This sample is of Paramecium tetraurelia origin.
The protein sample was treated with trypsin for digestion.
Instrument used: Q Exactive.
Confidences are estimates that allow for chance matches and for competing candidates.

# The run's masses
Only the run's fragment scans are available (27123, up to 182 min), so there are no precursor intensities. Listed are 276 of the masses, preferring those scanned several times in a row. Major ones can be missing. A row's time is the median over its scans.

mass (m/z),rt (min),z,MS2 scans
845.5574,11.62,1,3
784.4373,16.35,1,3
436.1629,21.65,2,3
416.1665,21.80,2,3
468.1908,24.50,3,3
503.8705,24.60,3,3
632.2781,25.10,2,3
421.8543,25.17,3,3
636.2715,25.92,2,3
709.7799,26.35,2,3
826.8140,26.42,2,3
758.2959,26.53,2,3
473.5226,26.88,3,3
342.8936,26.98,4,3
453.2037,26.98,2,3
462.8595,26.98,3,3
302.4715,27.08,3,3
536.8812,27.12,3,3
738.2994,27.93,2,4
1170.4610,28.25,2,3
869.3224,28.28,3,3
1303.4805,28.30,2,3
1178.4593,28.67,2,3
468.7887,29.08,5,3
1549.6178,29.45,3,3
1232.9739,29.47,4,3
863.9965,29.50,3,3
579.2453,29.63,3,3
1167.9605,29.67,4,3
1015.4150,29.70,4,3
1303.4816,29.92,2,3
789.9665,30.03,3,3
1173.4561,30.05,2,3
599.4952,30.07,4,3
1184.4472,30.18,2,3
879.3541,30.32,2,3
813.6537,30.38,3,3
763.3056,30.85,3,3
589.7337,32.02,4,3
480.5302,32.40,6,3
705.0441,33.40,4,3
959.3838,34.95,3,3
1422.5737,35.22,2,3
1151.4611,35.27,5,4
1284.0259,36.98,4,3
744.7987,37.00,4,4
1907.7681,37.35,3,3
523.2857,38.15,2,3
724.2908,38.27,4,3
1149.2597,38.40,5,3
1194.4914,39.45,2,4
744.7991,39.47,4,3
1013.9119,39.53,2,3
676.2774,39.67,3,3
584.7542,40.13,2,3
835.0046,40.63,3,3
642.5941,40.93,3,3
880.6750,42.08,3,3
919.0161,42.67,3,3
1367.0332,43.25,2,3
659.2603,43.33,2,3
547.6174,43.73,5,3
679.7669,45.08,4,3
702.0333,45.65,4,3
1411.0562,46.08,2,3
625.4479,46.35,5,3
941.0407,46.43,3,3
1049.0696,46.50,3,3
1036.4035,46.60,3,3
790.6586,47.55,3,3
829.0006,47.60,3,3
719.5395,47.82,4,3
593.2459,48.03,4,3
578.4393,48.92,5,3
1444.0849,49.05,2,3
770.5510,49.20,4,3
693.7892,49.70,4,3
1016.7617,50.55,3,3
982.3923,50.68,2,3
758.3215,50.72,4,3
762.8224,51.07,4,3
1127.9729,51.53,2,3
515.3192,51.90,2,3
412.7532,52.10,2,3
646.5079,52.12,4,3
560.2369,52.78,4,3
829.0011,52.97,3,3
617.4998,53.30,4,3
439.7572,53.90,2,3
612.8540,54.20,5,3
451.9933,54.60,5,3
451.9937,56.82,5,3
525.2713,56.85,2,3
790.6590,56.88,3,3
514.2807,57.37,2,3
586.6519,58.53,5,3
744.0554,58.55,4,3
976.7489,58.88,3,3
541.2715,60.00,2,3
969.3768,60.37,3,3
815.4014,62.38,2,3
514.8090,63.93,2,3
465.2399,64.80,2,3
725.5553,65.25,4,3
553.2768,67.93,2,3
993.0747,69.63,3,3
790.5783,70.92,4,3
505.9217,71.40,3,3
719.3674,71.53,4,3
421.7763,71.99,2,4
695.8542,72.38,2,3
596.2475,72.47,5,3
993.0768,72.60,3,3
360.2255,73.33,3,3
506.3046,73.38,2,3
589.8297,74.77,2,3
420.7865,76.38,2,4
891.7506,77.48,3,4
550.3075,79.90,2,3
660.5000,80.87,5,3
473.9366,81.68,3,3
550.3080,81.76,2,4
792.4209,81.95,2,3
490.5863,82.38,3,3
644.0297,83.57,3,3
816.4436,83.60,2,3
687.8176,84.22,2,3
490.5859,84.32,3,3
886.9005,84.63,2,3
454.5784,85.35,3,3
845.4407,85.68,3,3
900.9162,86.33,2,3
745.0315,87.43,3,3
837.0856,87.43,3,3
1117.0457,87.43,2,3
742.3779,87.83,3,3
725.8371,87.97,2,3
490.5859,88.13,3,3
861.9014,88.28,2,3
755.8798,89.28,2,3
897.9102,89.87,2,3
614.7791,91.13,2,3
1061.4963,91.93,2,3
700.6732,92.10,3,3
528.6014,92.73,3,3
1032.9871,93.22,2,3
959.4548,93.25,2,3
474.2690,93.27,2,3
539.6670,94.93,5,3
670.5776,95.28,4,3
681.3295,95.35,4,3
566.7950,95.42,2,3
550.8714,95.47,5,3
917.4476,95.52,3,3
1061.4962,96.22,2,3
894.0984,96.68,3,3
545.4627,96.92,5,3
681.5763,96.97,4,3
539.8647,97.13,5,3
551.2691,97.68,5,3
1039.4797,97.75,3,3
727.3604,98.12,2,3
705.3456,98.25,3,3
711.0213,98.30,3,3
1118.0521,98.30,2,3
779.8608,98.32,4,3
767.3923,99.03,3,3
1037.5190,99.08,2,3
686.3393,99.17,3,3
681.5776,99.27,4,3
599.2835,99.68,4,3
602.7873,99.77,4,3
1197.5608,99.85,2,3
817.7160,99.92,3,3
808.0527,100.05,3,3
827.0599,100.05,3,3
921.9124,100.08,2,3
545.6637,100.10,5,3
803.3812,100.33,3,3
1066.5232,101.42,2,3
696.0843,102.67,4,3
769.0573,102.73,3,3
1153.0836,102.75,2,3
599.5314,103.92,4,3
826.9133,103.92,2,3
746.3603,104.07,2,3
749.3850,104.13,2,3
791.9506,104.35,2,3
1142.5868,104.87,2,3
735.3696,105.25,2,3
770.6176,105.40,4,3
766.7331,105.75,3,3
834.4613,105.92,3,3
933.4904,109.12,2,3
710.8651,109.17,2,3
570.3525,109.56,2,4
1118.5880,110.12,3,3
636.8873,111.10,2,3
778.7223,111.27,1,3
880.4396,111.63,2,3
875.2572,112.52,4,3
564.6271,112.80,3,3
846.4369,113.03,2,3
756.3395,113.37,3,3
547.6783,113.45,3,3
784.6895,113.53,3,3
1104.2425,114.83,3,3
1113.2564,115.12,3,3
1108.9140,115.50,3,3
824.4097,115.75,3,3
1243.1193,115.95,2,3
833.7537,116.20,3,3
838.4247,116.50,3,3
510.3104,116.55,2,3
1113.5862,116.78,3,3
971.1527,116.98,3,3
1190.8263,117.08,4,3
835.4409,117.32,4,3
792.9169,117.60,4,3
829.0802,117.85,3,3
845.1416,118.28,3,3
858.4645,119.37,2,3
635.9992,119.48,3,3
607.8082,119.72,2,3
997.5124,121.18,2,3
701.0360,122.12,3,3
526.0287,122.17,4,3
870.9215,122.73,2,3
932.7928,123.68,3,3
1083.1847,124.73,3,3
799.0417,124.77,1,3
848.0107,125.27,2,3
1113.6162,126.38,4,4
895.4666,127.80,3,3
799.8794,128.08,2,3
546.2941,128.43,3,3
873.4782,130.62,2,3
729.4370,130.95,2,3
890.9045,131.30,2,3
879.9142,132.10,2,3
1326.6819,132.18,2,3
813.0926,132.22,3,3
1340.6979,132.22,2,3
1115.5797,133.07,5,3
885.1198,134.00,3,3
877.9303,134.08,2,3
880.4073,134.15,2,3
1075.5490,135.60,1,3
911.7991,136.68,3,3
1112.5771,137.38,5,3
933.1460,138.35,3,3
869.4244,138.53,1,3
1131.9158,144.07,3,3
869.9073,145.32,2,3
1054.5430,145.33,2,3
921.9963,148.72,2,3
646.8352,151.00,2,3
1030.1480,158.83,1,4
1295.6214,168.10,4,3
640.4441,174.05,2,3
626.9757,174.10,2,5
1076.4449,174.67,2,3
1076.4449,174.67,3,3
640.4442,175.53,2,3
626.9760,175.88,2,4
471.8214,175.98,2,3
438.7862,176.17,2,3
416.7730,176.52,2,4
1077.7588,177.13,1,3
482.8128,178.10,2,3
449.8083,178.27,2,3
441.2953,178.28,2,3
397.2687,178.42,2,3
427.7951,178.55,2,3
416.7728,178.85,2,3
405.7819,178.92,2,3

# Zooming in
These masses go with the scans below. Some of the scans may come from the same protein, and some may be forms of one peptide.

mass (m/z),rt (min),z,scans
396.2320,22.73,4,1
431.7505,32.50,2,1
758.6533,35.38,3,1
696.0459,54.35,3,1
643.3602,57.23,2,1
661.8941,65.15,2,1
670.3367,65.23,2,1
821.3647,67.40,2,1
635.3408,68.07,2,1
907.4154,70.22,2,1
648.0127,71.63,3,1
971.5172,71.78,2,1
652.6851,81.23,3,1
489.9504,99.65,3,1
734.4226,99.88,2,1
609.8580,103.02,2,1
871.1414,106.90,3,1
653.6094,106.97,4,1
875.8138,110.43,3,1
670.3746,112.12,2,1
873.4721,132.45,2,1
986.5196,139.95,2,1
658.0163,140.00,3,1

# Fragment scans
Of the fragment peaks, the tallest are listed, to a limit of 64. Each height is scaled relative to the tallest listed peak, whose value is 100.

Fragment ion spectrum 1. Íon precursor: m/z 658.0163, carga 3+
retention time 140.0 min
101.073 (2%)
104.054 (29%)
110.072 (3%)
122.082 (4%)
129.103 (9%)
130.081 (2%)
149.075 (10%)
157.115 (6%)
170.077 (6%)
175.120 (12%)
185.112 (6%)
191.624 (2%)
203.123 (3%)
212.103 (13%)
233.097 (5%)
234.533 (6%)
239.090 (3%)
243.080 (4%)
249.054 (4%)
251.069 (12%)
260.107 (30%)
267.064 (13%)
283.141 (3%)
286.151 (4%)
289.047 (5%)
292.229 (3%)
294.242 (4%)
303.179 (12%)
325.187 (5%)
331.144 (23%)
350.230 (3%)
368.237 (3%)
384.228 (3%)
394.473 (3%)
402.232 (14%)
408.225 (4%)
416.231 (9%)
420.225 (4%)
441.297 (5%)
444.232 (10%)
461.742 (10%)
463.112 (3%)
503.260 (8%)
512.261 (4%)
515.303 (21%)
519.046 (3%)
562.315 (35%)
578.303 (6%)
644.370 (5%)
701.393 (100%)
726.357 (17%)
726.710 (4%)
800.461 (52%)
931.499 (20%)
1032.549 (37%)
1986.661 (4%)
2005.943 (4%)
Proposed sequence: MQAIAPNLTTMVGELVGAR
Posterior probability: 99%
Next best: -
Protein: Nop domain-containing protein (GSPATT00009093001, A0CPI4)
Annotation:
701.393  y7
800.461  y8
1032.549  y10
260.107  b2
104.054  imm. M
331.144  b3
931.499  y9
726.357  b7
212.103  internal PN
175.120  y1
303.179  y3
444.232  b4
416.231  a4
644.370  y6
325.187  internal PNL
233.097  internal TM
243.080  b2-NH3
286.151  y3-NH3
283.141  internal APN

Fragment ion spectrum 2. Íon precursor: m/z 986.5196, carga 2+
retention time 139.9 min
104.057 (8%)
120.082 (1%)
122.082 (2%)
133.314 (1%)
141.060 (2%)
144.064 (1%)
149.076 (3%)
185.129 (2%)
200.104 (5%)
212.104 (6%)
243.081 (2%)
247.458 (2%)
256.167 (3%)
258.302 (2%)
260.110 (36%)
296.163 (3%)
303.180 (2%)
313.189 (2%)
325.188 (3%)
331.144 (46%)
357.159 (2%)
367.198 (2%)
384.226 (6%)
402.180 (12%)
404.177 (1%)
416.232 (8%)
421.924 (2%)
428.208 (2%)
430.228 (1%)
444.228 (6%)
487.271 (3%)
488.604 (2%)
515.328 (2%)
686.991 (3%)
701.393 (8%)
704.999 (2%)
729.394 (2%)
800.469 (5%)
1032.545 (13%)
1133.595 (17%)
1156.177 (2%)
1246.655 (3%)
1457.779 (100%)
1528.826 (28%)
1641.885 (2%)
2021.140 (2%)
The same neutral mass as scan 1, at another charge and at about the same time. The peaks in common include that scan's b2, b3, b4, y3, y7, y8 and y10.
Proposed sequence: MQAIAPNLTTMVGELVGAR
Posterior probability: 99%
Next best: -
Protein: Nop domain-containing protein (GSPATT00009093001, A0CPI4)
Annotation:
1457.779  y14
331.144  b3
260.110  b2
1528.826  y15
1133.595  y11
1032.545  y10
701.393  y7
416.232  a4
384.226  internal QAIA
444.228  b4
212.104  internal PN
800.469  y8
200.104  internal QA
256.167  internal AIA
325.188  internal PNL
243.081  b2-NH3
303.180  y3
185.129  internal AI
515.328  y5
1641.885  y16
729.394  y14++
313.189  internal QAI
430.228  internal NLTT

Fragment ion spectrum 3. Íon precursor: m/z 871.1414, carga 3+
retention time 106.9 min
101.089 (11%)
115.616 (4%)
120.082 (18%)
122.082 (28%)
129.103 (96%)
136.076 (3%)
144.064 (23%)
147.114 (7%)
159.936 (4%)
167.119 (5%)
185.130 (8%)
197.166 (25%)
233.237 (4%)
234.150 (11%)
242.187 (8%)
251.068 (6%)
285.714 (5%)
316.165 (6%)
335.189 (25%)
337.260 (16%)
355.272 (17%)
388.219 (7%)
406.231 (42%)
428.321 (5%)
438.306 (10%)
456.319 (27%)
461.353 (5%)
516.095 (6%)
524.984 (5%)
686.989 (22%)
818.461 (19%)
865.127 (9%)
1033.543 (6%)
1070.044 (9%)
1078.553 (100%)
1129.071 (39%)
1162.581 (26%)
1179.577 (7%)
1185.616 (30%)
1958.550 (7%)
Proposed sequence: KLITPFAFQQFKDTQEALVATSK
Posterior probability: 90%
Next best: -
Protein: a variant or close relative of Nop domain-containing protein (GSPATT00009093001, A0CPI4)
Annotation:
1078.553  y19++
129.103  y1-H2O
406.231  y4
1129.071  y20++
1185.616  y21++
456.319  b4
1162.581  y11
335.189  y3
818.461  y8
120.082  imm. F
355.272  b3
337.260  b3-H2O
438.306  b4-H2O
1070.044  y19-NH3++
865.127  precursor-H2O+++
185.130  internal AL
242.187  b2
388.219  y4-H2O
147.114  y1
316.165  internal PFA
428.321  a4

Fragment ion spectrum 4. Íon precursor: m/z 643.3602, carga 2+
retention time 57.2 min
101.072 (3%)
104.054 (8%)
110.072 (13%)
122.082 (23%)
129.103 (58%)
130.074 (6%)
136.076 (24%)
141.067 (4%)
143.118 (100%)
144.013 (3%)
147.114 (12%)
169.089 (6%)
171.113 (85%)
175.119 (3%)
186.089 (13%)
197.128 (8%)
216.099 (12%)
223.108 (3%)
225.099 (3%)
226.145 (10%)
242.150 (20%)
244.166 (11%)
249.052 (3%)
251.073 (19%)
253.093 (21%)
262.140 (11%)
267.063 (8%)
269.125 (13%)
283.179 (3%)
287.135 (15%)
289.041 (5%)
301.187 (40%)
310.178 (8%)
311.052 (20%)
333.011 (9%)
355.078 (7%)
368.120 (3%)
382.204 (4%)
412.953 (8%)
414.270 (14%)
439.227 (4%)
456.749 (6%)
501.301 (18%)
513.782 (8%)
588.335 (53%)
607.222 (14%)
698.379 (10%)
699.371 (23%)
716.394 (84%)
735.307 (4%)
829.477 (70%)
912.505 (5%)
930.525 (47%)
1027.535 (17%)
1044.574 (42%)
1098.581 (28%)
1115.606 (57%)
Proposed sequence: AVANTLQSSLGPK
Posterior probability: 99%
Next best: -
Protein: T-complex protein 1 subunit epsilon (GSPATT00014302001, A0D8I9)
Annotation:
143.118  a2
171.113  b2
716.394  y7
829.477  y8
129.103  y1-H2O
1115.606  y11
588.335  y6
930.525  y9
1044.574  y10
301.187  y3
1098.581  y11-NH3
699.371  y7-NH3
242.150  b3
501.301  y5
1027.535  y10-NH3
287.135  internal ANT
414.270  y4
269.125  internal ANT-H2O
186.089  internal AN
216.099  internal NT
147.114  y1
244.166  y2
698.379  b7
513.782  y10-H2O++
439.227  b5-H2O
283.179  y3-H2O
101.072  imm. Q

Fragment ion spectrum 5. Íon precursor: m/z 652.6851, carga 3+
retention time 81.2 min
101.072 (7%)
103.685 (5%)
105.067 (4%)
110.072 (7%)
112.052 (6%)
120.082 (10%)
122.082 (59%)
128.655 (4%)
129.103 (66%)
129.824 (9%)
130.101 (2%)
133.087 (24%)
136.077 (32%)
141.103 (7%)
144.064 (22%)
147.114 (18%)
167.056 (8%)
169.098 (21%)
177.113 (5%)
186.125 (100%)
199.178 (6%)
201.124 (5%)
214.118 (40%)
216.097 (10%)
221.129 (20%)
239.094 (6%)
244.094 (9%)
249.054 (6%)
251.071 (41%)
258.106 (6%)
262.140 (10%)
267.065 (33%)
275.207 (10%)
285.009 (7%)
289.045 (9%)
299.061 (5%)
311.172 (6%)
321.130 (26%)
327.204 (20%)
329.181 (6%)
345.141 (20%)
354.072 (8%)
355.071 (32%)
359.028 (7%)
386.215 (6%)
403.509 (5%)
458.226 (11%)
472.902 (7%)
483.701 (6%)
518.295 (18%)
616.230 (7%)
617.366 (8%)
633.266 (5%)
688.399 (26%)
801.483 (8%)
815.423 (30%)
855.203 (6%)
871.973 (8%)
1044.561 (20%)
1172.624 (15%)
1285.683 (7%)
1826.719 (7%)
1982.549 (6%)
Proposed sequence: NVISQEIQDQIAVQDKK
Posterior probability: 99%
Next best: -
Protein: a variant or close relative of Nop domain-containing protein (GSPATT00009093001, A0CPI4)
Annotation:
186.125  a2
129.103  y1-H2O
214.118  b2
815.423  y14++
688.399  y6
327.204  b3
345.141  internal SQE
1044.561  y9
147.114  y1
518.295  y4
1172.624  y10
458.226  internal ISQE
275.207  y2
871.973  y15++
617.366  y5
801.483  y7
101.072  imm. Q
311.172  internal ISQ-H2O
329.181  internal ISQ

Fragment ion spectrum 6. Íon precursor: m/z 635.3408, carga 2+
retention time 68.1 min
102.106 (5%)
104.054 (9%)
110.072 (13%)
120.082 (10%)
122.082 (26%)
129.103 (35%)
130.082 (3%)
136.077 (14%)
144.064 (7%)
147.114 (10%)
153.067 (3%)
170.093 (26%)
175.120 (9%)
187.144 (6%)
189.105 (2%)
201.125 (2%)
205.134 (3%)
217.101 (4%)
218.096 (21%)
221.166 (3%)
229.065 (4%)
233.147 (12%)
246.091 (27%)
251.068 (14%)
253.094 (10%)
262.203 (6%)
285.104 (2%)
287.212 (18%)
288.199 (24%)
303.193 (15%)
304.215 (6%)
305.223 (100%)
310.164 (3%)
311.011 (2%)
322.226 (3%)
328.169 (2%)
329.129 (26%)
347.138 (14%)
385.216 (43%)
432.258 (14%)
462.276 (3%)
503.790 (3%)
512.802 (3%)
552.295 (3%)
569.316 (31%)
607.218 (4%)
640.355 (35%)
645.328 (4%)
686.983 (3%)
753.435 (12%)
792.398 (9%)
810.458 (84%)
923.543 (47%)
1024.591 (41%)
Proposed sequence: NMTLGLAHGLSR
Posterior probability: 99%
Next best: -
Protein: Nop domain-containing protein (GSPATT00009093001, A0CPI4)
Annotation:
810.458  y8
923.543  y9
1024.591  y10
640.355  y6
569.316  y5
246.091  b2
329.129  b3-H2O
218.096  a2
347.138  b3
432.258  y4
110.072  imm. H
753.435  y7
175.120  y1
104.054  imm. M
229.065  b2-NH3
512.802  y10++
503.790  y10-H2O++
552.295  y5-NH3
462.276  y9++
201.125  internal LS

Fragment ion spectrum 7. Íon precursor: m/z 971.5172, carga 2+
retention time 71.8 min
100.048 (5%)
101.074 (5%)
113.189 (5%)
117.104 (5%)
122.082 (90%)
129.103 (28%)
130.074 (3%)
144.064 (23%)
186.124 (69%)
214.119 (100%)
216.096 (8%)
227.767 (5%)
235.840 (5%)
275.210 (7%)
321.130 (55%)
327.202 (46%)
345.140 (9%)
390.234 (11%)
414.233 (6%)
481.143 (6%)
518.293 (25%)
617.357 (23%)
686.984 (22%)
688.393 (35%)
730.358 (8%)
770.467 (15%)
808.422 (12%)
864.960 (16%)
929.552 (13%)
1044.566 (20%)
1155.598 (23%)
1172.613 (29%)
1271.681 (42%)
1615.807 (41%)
Proposed sequence: NVISQEVQDQIAVQDKK
Posterior probability: 99%
Next best: -
Protein: Nop domain-containing protein (GSPATT00009093001, A0CPI4)
Annotation:
214.119  b2
186.124  a2
327.202  b3
1271.681  y11
1615.807  y14
688.393  y6
1172.613  y10
129.103  y1-H2O
518.293  y4
617.357  y5
1155.598  y10-NH3
1044.566  y9
864.960  y15++
929.552  y8
808.422  y14++
390.234  y3
345.140  internal SQE
216.096  internal SQ
275.210  y2
414.233  b4

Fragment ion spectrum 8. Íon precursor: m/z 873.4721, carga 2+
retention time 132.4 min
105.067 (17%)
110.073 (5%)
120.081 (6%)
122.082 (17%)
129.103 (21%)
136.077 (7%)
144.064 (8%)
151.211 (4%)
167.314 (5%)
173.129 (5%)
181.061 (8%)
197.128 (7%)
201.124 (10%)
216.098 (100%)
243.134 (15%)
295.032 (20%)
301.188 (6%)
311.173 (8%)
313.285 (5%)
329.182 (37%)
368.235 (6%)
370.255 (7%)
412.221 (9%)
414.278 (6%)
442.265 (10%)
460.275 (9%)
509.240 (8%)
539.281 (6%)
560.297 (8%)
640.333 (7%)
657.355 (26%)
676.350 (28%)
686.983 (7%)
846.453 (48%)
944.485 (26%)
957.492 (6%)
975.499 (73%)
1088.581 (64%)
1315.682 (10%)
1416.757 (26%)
Proposed sequence: SQLTNLIEGLSEAELK at M+1
Posterior probability: 90%
Next best: -
Protein: Nop domain-containing protein (GSPATT00009093001, A0CPI4)
Annotation:
216.098  b2
975.499  y9
1088.581  y10
846.453  y8
329.182  b3
676.350  y6
1416.757  y13
657.355  b6
129.103  y1-H2O
243.134  internal IE
442.265  y4-H2O
201.124  internal LS
412.221  b4-H2O
460.275  y4
311.173  b3-H2O
640.333  b6-NH3
957.492  y9-H2O
301.188  a3
173.129  internal LS-CO

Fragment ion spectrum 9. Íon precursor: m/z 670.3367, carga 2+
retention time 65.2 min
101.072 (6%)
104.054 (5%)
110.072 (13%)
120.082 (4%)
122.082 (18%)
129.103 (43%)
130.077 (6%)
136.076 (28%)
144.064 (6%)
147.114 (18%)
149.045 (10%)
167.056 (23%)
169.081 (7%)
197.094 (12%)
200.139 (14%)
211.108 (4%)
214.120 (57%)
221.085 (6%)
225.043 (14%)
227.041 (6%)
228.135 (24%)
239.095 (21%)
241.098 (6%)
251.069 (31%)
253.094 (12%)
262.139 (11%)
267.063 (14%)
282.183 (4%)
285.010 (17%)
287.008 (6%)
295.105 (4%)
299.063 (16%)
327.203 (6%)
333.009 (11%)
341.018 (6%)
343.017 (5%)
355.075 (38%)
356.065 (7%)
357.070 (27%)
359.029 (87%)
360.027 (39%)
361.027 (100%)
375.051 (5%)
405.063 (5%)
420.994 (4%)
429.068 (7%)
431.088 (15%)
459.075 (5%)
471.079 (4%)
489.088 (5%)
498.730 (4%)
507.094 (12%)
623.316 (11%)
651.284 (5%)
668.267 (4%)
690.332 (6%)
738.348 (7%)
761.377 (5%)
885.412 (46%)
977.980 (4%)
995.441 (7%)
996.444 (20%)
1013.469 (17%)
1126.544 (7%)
Proposed sequence: VNIQFDQNYAK
Posterior probability: 99%
Next best: -
Protein: Aminopeptidase (GSPATT00019968001, A0DTA8)
Annotation:
214.120  b2
885.412  y7
129.103  y1-H2O
136.076  imm. Y
996.444  y8-NH3
147.114  y1
1013.469  y8
200.139  y2-H2O
197.094  b2-NH3
623.316  y5
738.348  y6
1126.544  y9
101.072  imm. Q
327.203  b3
498.730  y8-NH3++
120.082  imm. F

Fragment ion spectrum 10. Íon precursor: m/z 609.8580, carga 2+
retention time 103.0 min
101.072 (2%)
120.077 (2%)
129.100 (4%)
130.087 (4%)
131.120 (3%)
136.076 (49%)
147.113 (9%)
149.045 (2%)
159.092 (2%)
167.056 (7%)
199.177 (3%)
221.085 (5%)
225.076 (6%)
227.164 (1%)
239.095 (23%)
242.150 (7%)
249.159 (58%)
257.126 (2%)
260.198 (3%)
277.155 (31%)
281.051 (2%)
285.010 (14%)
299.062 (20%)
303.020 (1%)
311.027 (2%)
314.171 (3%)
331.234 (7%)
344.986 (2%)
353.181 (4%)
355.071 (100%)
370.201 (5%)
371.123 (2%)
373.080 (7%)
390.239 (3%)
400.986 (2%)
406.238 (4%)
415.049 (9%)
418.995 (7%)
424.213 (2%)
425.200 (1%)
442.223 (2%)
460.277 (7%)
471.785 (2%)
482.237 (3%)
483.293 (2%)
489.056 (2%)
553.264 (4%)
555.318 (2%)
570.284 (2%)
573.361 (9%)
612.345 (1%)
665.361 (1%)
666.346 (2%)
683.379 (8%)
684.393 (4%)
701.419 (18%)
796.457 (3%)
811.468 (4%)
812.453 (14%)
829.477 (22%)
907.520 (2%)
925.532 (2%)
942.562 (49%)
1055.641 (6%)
Proposed sequence: YLLQQLEAIK
Posterior probability: 99%
Next best: -
Protein: 40S ribosomal protein S19 (GSPATT00038095001, A0CFT7)
Annotation:
249.159  a2
136.076  imm. Y
942.562  y8
277.155  b2
829.477  y7
701.419  y6
812.453  y7-NH3
147.113  y1
573.361  y5
242.150  internal LQ
331.234  y3
460.277  y4
1055.641  y9
130.087  y1-NH3
406.238  y7-H2O++
811.468  y7-H2O
684.393  y6-NH3
314.171  internal LEA
260.198  y2
390.239  b3
101.072  imm. Q
257.126  internal QQ
925.532  y8-NH3
483.293  internal LLQQ
471.785  y8++

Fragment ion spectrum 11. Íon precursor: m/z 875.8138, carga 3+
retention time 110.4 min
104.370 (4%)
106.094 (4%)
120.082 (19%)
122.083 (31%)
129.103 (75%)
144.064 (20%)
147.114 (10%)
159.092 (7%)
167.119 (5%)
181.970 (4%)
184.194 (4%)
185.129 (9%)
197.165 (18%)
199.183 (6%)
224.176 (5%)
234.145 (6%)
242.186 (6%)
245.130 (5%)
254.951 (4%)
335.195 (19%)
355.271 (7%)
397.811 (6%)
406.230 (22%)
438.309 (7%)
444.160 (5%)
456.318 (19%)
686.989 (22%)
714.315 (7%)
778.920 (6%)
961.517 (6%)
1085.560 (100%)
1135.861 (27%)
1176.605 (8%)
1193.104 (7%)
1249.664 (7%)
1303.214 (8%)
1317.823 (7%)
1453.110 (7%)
Proposed sequence: KLITPFAFQQFKDTQEALIATSK
Posterior probability: 90%
Next best: -
Protein: Nop domain-containing protein (GSPATT00009093001, A0CPI4)
Annotation:
1085.560  y19++
129.103  y1-H2O
406.230  y4
335.195  y3
120.082  imm. F
456.318  b4
147.114  y1
185.129  internal AL
1176.605  y11
438.309  b4-H2O
355.271  b3
159.092  y3-H2O++
234.145  y2
242.186  b2
245.130  internal PF
224.176  b2-H2O

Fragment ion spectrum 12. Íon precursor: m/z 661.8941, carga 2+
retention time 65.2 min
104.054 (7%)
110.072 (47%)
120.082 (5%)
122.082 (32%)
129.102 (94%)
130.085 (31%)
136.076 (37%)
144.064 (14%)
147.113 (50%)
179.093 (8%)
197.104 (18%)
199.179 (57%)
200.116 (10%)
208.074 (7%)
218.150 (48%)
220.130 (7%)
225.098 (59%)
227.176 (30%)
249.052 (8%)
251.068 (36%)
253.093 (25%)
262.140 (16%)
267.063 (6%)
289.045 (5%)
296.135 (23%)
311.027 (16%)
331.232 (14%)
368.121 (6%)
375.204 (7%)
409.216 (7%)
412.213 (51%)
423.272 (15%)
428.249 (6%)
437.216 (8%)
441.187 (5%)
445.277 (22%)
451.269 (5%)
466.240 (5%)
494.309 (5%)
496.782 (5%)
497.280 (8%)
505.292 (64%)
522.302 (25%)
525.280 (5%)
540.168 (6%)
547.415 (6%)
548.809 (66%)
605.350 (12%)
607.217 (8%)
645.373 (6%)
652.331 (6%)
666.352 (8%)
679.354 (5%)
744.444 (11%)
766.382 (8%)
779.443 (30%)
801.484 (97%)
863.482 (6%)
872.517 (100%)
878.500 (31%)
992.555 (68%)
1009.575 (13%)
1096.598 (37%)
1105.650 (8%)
Proposed sequence: LISHAGSLVNLAK
Posterior probability: 99%
Next best: -
Protein: Nop domain-containing protein (GSPATT00009093001, A0CPI4)
Annotation:
872.517  y9
801.484  y8
129.102  y1-H2O
992.555  b10
548.809  y11++
505.292  y10++
225.098  internal SH
199.179  a2
147.113  y1
218.150  y2
110.072  imm. H
1096.598  y11
878.500  b9
130.085  y1-NH3
779.443  b8
227.176  b2
522.302  b5
296.135  internal SHA
445.277  y4
197.104  internal SH-CO
423.272  a4
331.232  y3
1009.575  y10
605.350  y12++
1105.650  b11
666.352  b7
409.216  internal ISHA
428.249  y4-NH3
494.309  a5
496.782  b10++
451.269  b4

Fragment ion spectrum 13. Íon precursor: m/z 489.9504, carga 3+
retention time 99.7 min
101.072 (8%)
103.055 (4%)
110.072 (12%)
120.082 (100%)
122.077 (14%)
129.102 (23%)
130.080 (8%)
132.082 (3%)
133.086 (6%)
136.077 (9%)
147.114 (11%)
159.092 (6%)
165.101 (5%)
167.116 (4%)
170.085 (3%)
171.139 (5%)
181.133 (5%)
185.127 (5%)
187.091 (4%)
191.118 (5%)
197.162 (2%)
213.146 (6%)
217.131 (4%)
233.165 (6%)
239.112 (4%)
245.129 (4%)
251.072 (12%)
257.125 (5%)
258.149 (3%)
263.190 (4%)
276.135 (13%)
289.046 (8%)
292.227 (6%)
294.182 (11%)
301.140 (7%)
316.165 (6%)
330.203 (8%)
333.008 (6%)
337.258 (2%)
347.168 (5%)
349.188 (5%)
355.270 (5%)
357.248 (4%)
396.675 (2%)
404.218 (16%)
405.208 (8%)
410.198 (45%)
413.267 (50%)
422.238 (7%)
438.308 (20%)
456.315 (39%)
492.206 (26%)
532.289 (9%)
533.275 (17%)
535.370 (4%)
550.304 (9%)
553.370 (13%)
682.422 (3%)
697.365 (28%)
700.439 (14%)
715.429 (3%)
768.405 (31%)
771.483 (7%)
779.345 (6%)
Relative to scan 3, the neutral mass is about 1143.57 Da lighter. The peaks in common include scan 3's b3, b4 and y1.
Proposed sequence: KLITPFAFQQFK
Posterior probability: 99%
Next best: -
Protein: Nop domain-containing protein (GSPATT00009093001, A0CPI4)
Annotation:
120.082  imm. F
456.315  b4
768.405  y6
697.365  y5
129.102  y1-H2O
438.308  b4-H2O
533.275  y4-NH3
700.439  b6
553.370  b5
276.135  internal FQ
147.114  y1
294.182  y2
532.289  y4-H2O
550.304  y4
101.072  imm. Q
405.208  y3-NH3
771.483  b7
422.238  y3
316.165  internal PFA
355.270  b3
257.125  internal QQ
349.188  y5++
535.370  b5-H2O
245.129  internal PF
682.422  b6-H2O
337.258  b3-H2O

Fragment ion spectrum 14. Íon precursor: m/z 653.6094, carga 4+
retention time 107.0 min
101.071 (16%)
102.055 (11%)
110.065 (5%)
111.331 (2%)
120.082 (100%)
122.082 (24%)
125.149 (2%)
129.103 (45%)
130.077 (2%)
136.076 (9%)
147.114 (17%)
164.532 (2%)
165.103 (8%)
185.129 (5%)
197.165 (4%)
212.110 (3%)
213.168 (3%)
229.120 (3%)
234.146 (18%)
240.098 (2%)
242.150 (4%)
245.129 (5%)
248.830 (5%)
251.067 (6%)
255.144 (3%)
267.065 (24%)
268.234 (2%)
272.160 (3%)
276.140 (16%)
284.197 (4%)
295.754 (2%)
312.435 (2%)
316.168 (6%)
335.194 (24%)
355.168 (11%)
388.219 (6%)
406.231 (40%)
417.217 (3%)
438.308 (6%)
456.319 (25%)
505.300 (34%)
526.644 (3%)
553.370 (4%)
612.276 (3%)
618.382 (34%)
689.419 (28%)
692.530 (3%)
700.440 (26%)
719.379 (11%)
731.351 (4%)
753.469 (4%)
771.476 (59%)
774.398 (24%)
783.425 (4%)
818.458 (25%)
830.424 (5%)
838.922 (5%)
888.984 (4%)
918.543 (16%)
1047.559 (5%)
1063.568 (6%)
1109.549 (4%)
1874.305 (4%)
Same neutral mass as scan 3, in a different charge state and at about the same time. The peaks in common include scan 3's b4, y1, y3, y4 and y8.
Proposed sequence: KLITPFAFQQFKDTQEALVATSK
Posterior probability: 99%
Next best: -
Protein: a variant or close relative of Nop domain-containing protein (GSPATT00009093001, A0CPI4)
Annotation:
120.082  imm. F
771.476  b7
129.103  y1-H2O
406.231  y4
505.300  y5
618.382  y6
689.419  y7
700.440  b6
456.319  b4
818.458  y8
774.398  y14-H2O++
335.194  y3
234.146  y2
147.114  y1
101.071  imm. Q
918.543  b8
719.379  y13++
102.055  imm. E
388.219  y4-H2O
316.168  internal PFA
438.308  b4-H2O
185.129  internal AL
838.922  y15-NH3++
1047.559  y10
245.129  internal PF
753.469  b7-H2O
783.425  y14++
888.984  b15-NH3++
284.197  internal ALV
553.370  b5
417.217  internal TPFA
272.160  internal VAT

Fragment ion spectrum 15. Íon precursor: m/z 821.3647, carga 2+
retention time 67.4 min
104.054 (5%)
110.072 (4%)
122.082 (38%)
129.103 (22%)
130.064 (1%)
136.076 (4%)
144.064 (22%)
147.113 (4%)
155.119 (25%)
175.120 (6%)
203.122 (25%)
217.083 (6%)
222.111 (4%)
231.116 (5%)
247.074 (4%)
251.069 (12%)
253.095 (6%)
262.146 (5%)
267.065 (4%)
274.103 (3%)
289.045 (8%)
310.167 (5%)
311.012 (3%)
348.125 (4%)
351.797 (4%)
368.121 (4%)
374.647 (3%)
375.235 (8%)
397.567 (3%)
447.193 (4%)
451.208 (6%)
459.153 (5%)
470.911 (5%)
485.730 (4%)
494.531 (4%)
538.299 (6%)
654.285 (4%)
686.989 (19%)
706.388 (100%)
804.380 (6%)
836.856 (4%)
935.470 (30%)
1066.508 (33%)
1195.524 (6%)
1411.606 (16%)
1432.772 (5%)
Proposed sequence: VMDTEMNDPAYLSR
Posterior probability: 99%
Next best: -
Protein: Protein kinase domain-containing protein (GSPATT00023282001, A0E491)
Annotation:
706.388  y6
1066.508  y9
935.470  y8
203.122  a2
1411.606  y12
375.235  y3
175.120  y1
1195.524  y10
538.299  y4
217.083  internal DT
804.380  y7-NH3
231.116  b2
104.054  imm. M
262.146  y2
247.074  internal MD
447.193  b4
136.076  imm. Y
348.125  internal MDT

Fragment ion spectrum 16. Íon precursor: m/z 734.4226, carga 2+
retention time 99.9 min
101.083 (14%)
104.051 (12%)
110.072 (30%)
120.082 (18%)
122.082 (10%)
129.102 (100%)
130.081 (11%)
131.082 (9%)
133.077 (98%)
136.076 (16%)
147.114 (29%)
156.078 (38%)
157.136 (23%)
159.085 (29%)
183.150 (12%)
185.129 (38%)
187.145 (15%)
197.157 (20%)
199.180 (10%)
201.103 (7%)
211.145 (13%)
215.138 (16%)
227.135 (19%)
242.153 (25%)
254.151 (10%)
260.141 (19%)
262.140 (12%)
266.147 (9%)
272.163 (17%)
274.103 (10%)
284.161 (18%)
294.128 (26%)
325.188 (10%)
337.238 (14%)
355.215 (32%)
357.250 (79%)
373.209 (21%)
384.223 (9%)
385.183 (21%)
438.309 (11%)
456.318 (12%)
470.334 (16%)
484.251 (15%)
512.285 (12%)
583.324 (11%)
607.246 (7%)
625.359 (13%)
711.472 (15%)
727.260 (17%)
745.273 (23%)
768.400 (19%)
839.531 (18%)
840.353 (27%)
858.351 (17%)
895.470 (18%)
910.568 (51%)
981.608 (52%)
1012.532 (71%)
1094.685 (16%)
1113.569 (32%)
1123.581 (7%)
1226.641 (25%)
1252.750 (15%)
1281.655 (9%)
Same neutral mass as scan 13, in a different charge state and at about the same time. Recurring here: scan 13's b4, y1 and y6.
Proposed sequence: KLITPFAFQQFK
Posterior probability: 90%
Next best: -
Protein: Nop domain-containing protein (GSPATT00009093001, A0CPI4)
Annotation:
129.102  y1-H2O
1012.532  y8
1113.569  y9
147.114  y1
1226.641  y10
768.400  y6
120.082  imm. F
456.318  b4
438.309  b4-H2O

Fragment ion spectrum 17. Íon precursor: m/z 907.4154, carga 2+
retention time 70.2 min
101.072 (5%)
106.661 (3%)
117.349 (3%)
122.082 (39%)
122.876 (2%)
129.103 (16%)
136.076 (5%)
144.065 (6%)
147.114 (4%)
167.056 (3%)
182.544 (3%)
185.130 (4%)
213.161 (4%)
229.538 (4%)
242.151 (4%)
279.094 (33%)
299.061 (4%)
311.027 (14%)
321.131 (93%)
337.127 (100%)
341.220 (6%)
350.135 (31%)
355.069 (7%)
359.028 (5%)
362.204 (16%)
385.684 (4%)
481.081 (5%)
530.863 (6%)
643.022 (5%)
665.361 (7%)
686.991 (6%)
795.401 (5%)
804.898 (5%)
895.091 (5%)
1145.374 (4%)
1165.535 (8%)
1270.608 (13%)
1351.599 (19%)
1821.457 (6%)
Proposed sequence: YDALGEGQDAEFGVTNK
Posterior probability: 90%
Next best: -
Protein: Nop domain-containing protein (GSPATT00009093001, A0CPI4)
Annotation:
279.094  b2
350.135  b3
1351.599  y13
362.204  y3
129.103  y1-H2O
1165.535  y11
665.361  y6
101.072  imm. Q
136.076  imm. Y
147.114  y1
242.151  internal ALG

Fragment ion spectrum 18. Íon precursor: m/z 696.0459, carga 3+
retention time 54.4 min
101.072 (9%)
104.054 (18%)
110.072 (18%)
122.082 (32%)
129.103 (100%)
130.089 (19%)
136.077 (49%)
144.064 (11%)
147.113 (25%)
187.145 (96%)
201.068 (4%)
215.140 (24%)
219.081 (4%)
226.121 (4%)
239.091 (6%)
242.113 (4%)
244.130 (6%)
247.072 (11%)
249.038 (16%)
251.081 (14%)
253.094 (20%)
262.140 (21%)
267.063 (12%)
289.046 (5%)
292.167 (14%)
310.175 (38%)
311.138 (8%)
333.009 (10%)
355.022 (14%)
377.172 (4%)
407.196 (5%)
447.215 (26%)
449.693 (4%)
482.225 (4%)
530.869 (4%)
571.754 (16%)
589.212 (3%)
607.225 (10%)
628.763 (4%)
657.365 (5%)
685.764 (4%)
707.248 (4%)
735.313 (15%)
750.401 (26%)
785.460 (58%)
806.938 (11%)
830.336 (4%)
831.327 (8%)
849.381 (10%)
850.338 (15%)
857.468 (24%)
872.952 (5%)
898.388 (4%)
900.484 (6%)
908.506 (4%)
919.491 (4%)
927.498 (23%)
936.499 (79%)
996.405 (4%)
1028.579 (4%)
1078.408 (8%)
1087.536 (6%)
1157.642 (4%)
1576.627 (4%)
Proposed sequence: TLGTTLGTNAQKDPLNTGRK
Posterior probability: 90%
Next best: -
Protein: Polyadenylate-binding protein (GSPATT00035038001, A0C441)
Annotation:
129.103  y1-H2O
187.145  a2
936.499  y18++
785.460  y7
750.401  y14++
147.113  y1
215.140  b2
857.468  y16++
927.498  y18-H2O++
806.938  y15++
101.072  imm. Q
900.484  y8
1028.579  y9

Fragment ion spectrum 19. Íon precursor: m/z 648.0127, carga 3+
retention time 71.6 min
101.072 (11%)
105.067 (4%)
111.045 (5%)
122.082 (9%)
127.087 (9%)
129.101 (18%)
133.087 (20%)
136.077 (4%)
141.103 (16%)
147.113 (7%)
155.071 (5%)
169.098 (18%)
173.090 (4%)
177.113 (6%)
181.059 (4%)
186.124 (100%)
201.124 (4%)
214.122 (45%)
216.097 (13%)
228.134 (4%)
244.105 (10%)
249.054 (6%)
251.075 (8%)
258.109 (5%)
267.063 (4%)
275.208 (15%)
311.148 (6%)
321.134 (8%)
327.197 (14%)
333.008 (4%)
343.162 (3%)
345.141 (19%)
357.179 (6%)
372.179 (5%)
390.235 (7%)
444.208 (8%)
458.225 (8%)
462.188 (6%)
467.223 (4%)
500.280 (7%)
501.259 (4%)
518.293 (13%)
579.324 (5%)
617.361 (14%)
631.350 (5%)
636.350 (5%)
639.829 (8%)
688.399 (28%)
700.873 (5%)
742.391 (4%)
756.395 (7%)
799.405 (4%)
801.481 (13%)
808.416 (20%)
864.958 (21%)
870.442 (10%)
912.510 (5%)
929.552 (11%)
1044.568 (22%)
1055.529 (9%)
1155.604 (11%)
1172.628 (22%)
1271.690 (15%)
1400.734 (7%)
The same neutral mass as scan 7, in a different charge state and at about the same time. Recurring here: scan 7's y5, y6, y8, y9, y10, y11, y14++ and y15++.
Proposed sequence: NVISQEVQDQIAVQDKK
Posterior probability: 99%
Next best: -
Protein: Nop domain-containing protein (GSPATT00009093001, A0CPI4)
Annotation:
186.124  a2
214.122  b2
688.399  y6
1044.568  y9
1172.628  y10
864.958  y15++
808.416  y14++
345.141  internal SQE
129.101  y1-H2O
1271.690  y11
275.208  y2
617.361  y5
518.293  y4
216.097  internal SQ
801.481  y7
1155.604  y10-NH3
929.552  y8
101.072  imm. Q
458.225  internal ISQE
444.208  internal SQEV
500.280  y4-H2O
390.235  y3
756.395  y13-NH3++
1400.734  y12
147.113  y1
357.179  internal QEV
700.873  y12++
912.510  y8-NH3
636.350  y11++
258.109  internal QE
228.134  internal VQ
201.124  internal IS
799.405  y14-H2O++
343.162  internal VQD

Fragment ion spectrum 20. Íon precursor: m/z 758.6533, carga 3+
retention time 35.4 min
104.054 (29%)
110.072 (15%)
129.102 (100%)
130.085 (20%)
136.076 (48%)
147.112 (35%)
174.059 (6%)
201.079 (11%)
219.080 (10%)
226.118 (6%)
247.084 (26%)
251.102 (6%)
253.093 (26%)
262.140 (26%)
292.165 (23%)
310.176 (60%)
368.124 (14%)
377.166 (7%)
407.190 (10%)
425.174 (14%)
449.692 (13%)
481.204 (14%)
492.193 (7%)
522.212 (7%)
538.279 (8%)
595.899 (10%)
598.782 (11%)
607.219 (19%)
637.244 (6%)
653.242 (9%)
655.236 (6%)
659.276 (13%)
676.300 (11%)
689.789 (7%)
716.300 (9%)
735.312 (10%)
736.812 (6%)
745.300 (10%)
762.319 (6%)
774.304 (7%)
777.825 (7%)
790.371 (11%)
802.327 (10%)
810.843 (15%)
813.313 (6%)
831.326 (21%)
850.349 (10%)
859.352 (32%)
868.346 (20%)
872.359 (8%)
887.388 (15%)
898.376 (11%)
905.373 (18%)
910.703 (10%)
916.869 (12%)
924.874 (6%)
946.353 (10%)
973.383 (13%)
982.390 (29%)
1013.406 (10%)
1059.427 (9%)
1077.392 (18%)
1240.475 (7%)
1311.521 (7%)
Proposed sequence: unassigned

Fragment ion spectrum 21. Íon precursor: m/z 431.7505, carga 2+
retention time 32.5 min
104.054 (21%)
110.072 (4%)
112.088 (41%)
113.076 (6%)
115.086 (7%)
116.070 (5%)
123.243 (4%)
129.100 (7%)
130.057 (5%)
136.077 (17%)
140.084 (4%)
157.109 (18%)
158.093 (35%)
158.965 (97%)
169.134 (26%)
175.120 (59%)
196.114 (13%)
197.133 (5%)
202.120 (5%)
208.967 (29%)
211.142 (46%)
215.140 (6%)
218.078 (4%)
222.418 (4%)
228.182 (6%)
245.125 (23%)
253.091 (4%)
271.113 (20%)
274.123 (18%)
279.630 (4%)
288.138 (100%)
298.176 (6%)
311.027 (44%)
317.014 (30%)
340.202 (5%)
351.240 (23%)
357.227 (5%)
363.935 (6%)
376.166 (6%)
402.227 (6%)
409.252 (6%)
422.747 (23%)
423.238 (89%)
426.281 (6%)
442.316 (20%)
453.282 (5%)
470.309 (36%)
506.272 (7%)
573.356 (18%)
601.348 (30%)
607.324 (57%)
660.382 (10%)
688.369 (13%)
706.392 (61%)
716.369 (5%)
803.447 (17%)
Proposed sequence: RVTIMSR
Posterior probability: 99%
Next best: -
Protein: Core Histone H2A/H2B/H3 domain-containing protein (GSPATT00036420001, A0CA24)
Annotation:
423.238  precursor-NH3++
706.392  y6
175.120  y1
607.324  y5
112.088  imm. R-NH3
470.309  b4
158.093  y1-NH3
601.348  b5
422.747  precursor-H2O++
245.125  y2-NH3
104.054  imm. M
442.316  a4
157.109  y1-H2O
573.356  a5
688.369  b6
660.382  a6
506.272  y4
376.166  y3-NH3
215.140  internal TI
228.182  a2
357.227  b3
453.282  b4-NH3
340.202  b3-NH3

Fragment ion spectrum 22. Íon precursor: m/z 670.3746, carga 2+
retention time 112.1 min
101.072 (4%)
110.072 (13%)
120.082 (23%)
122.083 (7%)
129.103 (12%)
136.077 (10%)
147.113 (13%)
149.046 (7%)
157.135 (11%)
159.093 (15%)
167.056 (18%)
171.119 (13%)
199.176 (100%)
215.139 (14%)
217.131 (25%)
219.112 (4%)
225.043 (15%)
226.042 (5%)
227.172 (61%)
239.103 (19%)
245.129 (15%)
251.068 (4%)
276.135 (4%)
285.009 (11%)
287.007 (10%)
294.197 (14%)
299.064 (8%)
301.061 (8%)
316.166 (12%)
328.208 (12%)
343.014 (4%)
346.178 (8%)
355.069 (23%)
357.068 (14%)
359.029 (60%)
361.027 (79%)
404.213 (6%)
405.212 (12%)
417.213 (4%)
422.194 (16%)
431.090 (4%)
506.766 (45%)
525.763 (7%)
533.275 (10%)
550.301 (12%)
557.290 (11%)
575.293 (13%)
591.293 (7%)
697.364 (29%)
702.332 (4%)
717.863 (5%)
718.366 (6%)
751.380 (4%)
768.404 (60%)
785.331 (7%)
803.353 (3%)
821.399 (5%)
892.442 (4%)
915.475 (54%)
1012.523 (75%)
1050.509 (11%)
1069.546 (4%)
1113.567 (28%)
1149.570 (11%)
Against scan 13, the neutral mass is about 128.09 Da lighter. Recurring here: scan 13's y1, y4, y5 and y6. Shifted by that mass: scan 13's b3 to 227.172 (b2 here).
Proposed sequence: LITPFAFQQFK
Posterior probability: 99%
Next best: -
Protein: Nop domain-containing protein (GSPATT00009093001, A0CPI4)
Annotation:
1012.523  y8
227.172  b2
768.404  y6
915.475  y7
506.766  y8++
697.364  y5
1113.567  y9
120.082  imm. F
147.113  y1
550.301  y4
129.103  y1-H2O
316.166  internal PFA
405.212  y3-NH3
557.290  y9++
533.275  y4-NH3
346.178  internal TPF
591.293  internal PFAFQ
751.380  y6-NH3
101.072  imm. Q
417.213  internal TPFA

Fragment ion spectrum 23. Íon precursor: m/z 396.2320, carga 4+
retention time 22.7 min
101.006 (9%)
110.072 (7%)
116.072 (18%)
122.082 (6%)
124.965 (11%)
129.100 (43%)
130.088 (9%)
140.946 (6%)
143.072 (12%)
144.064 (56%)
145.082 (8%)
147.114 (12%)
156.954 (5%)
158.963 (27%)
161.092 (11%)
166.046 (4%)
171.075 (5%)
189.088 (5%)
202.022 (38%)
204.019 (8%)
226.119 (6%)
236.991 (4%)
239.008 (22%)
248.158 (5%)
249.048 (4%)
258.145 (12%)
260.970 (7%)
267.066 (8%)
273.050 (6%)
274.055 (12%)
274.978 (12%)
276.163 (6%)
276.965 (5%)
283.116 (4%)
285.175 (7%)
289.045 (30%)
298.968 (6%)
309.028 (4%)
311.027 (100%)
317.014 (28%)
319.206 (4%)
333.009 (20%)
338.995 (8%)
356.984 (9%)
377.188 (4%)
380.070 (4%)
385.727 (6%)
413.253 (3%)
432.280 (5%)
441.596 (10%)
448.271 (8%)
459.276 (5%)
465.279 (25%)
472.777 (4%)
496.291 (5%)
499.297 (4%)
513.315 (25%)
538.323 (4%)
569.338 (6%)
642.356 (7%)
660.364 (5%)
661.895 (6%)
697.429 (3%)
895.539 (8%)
Proposed sequence: STAGNKKPTKHLATK
Posterior probability: 99%
Next best: -
Protein: Core Histone H2A/H2B/H3 domain-containing protein (GSPATT00036420001, A0CA24)
Annotation:
465.279  y13+++
116.072  y2-NH3++
147.114  y1
161.092  a2
441.596  y12+++
130.088  y1-NH3
895.539  y8
448.271  y8++
285.175  y5++
110.072  imm. H
661.895  y12++
569.338  y5
432.280  y4
189.088  b2
248.158  y2
171.075  b2-H2O
697.429  y6

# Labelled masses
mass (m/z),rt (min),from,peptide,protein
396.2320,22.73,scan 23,STAGNKKPTKHLATK,Core Histone H2A/H2B/H3 domain-containing protein (A0CA24)
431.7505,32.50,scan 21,RVTIMSR,Core Histone H2A/H2B/H3 domain-containing protein (A0CA24)
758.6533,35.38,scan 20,unknown,-
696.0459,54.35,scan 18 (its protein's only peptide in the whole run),TLGTTLGTNAQKDPLNTGRK,Polyadenylate-binding protein (A0C441) (rests on one peptide)
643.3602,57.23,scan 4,AVANTLQSSLGPK,T-complex protein 1 subunit epsilon (A0D8I9)
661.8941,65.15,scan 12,LISHAGSLVNLAK,Nop domain-containing protein (A0CPI4)
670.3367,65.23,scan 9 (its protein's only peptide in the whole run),VNIQFDQNYAK,Aminopeptidase (A0DTA8) (rests on one peptide)
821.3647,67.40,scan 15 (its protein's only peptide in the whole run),VMDTEMNDPAYLSR,Protein kinase domain-containing protein (A0E491) (rests on one peptide)
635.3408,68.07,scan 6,NMTLGLAHGLSR,Nop domain-containing protein (A0CPI4)
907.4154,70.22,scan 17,YDALGEGQDAEFGVTNK,Nop domain-containing protein (A0CPI4)
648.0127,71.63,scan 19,NVISQEVQDQIAVQDKK,Nop domain-containing protein (A0CPI4)
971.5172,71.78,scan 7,NVISQEVQDQIAVQDKK,Nop domain-containing protein (A0CPI4)
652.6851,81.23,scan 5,NVISQEIQDQIAVQDKK,a variant or close relative of Nop domain-containing protein (A0CPI4)
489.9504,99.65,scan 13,KLITPFAFQQFK,Nop domain-containing protein (A0CPI4)
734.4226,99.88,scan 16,KLITPFAFQQFK,Nop domain-containing protein (A0CPI4)
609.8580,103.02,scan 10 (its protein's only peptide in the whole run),YLLQQLEAIK,40S ribosomal protein S19 (A0CFT7) (rests on one peptide)
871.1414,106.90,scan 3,KLITPFAFQQFKDTQEALVATSK,a variant or close relative of Nop domain-containing protein (A0CPI4)
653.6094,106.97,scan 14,KLITPFAFQQFKDTQEALVATSK,a variant or close relative of Nop domain-containing protein (A0CPI4)
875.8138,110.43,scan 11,KLITPFAFQQFKDTQEALIATSK,Nop domain-containing protein (A0CPI4)
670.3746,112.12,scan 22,LITPFAFQQFK,Nop domain-containing protein (A0CPI4)
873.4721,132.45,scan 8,SQLTNLIEGLSEAELK at M+1,Nop domain-containing protein (A0CPI4)
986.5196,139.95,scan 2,MQAIAPNLTTMVGELVGAR,Nop domain-containing protein (A0CPI4)
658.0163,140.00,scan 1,MQAIAPNLTTMVGELVGAR,Nop domain-containing protein (A0CPI4)

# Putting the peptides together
- Scans 1, 2, 3, 5, 6, 7, 8, 11, 12, 13, 14, 16, 17, 19 and 22: 11 peptides of Nop domain-containing protein (GSPATT00009093001, A0CPI4) or of its close relatives.
- Scans 21 and 23: 2 peptides of Core Histone H2A/H2B/H3 domain-containing protein (GSPATT00036420001, A0CA24). These scans cover residues 11-25 and 121-127 of its 140 residues.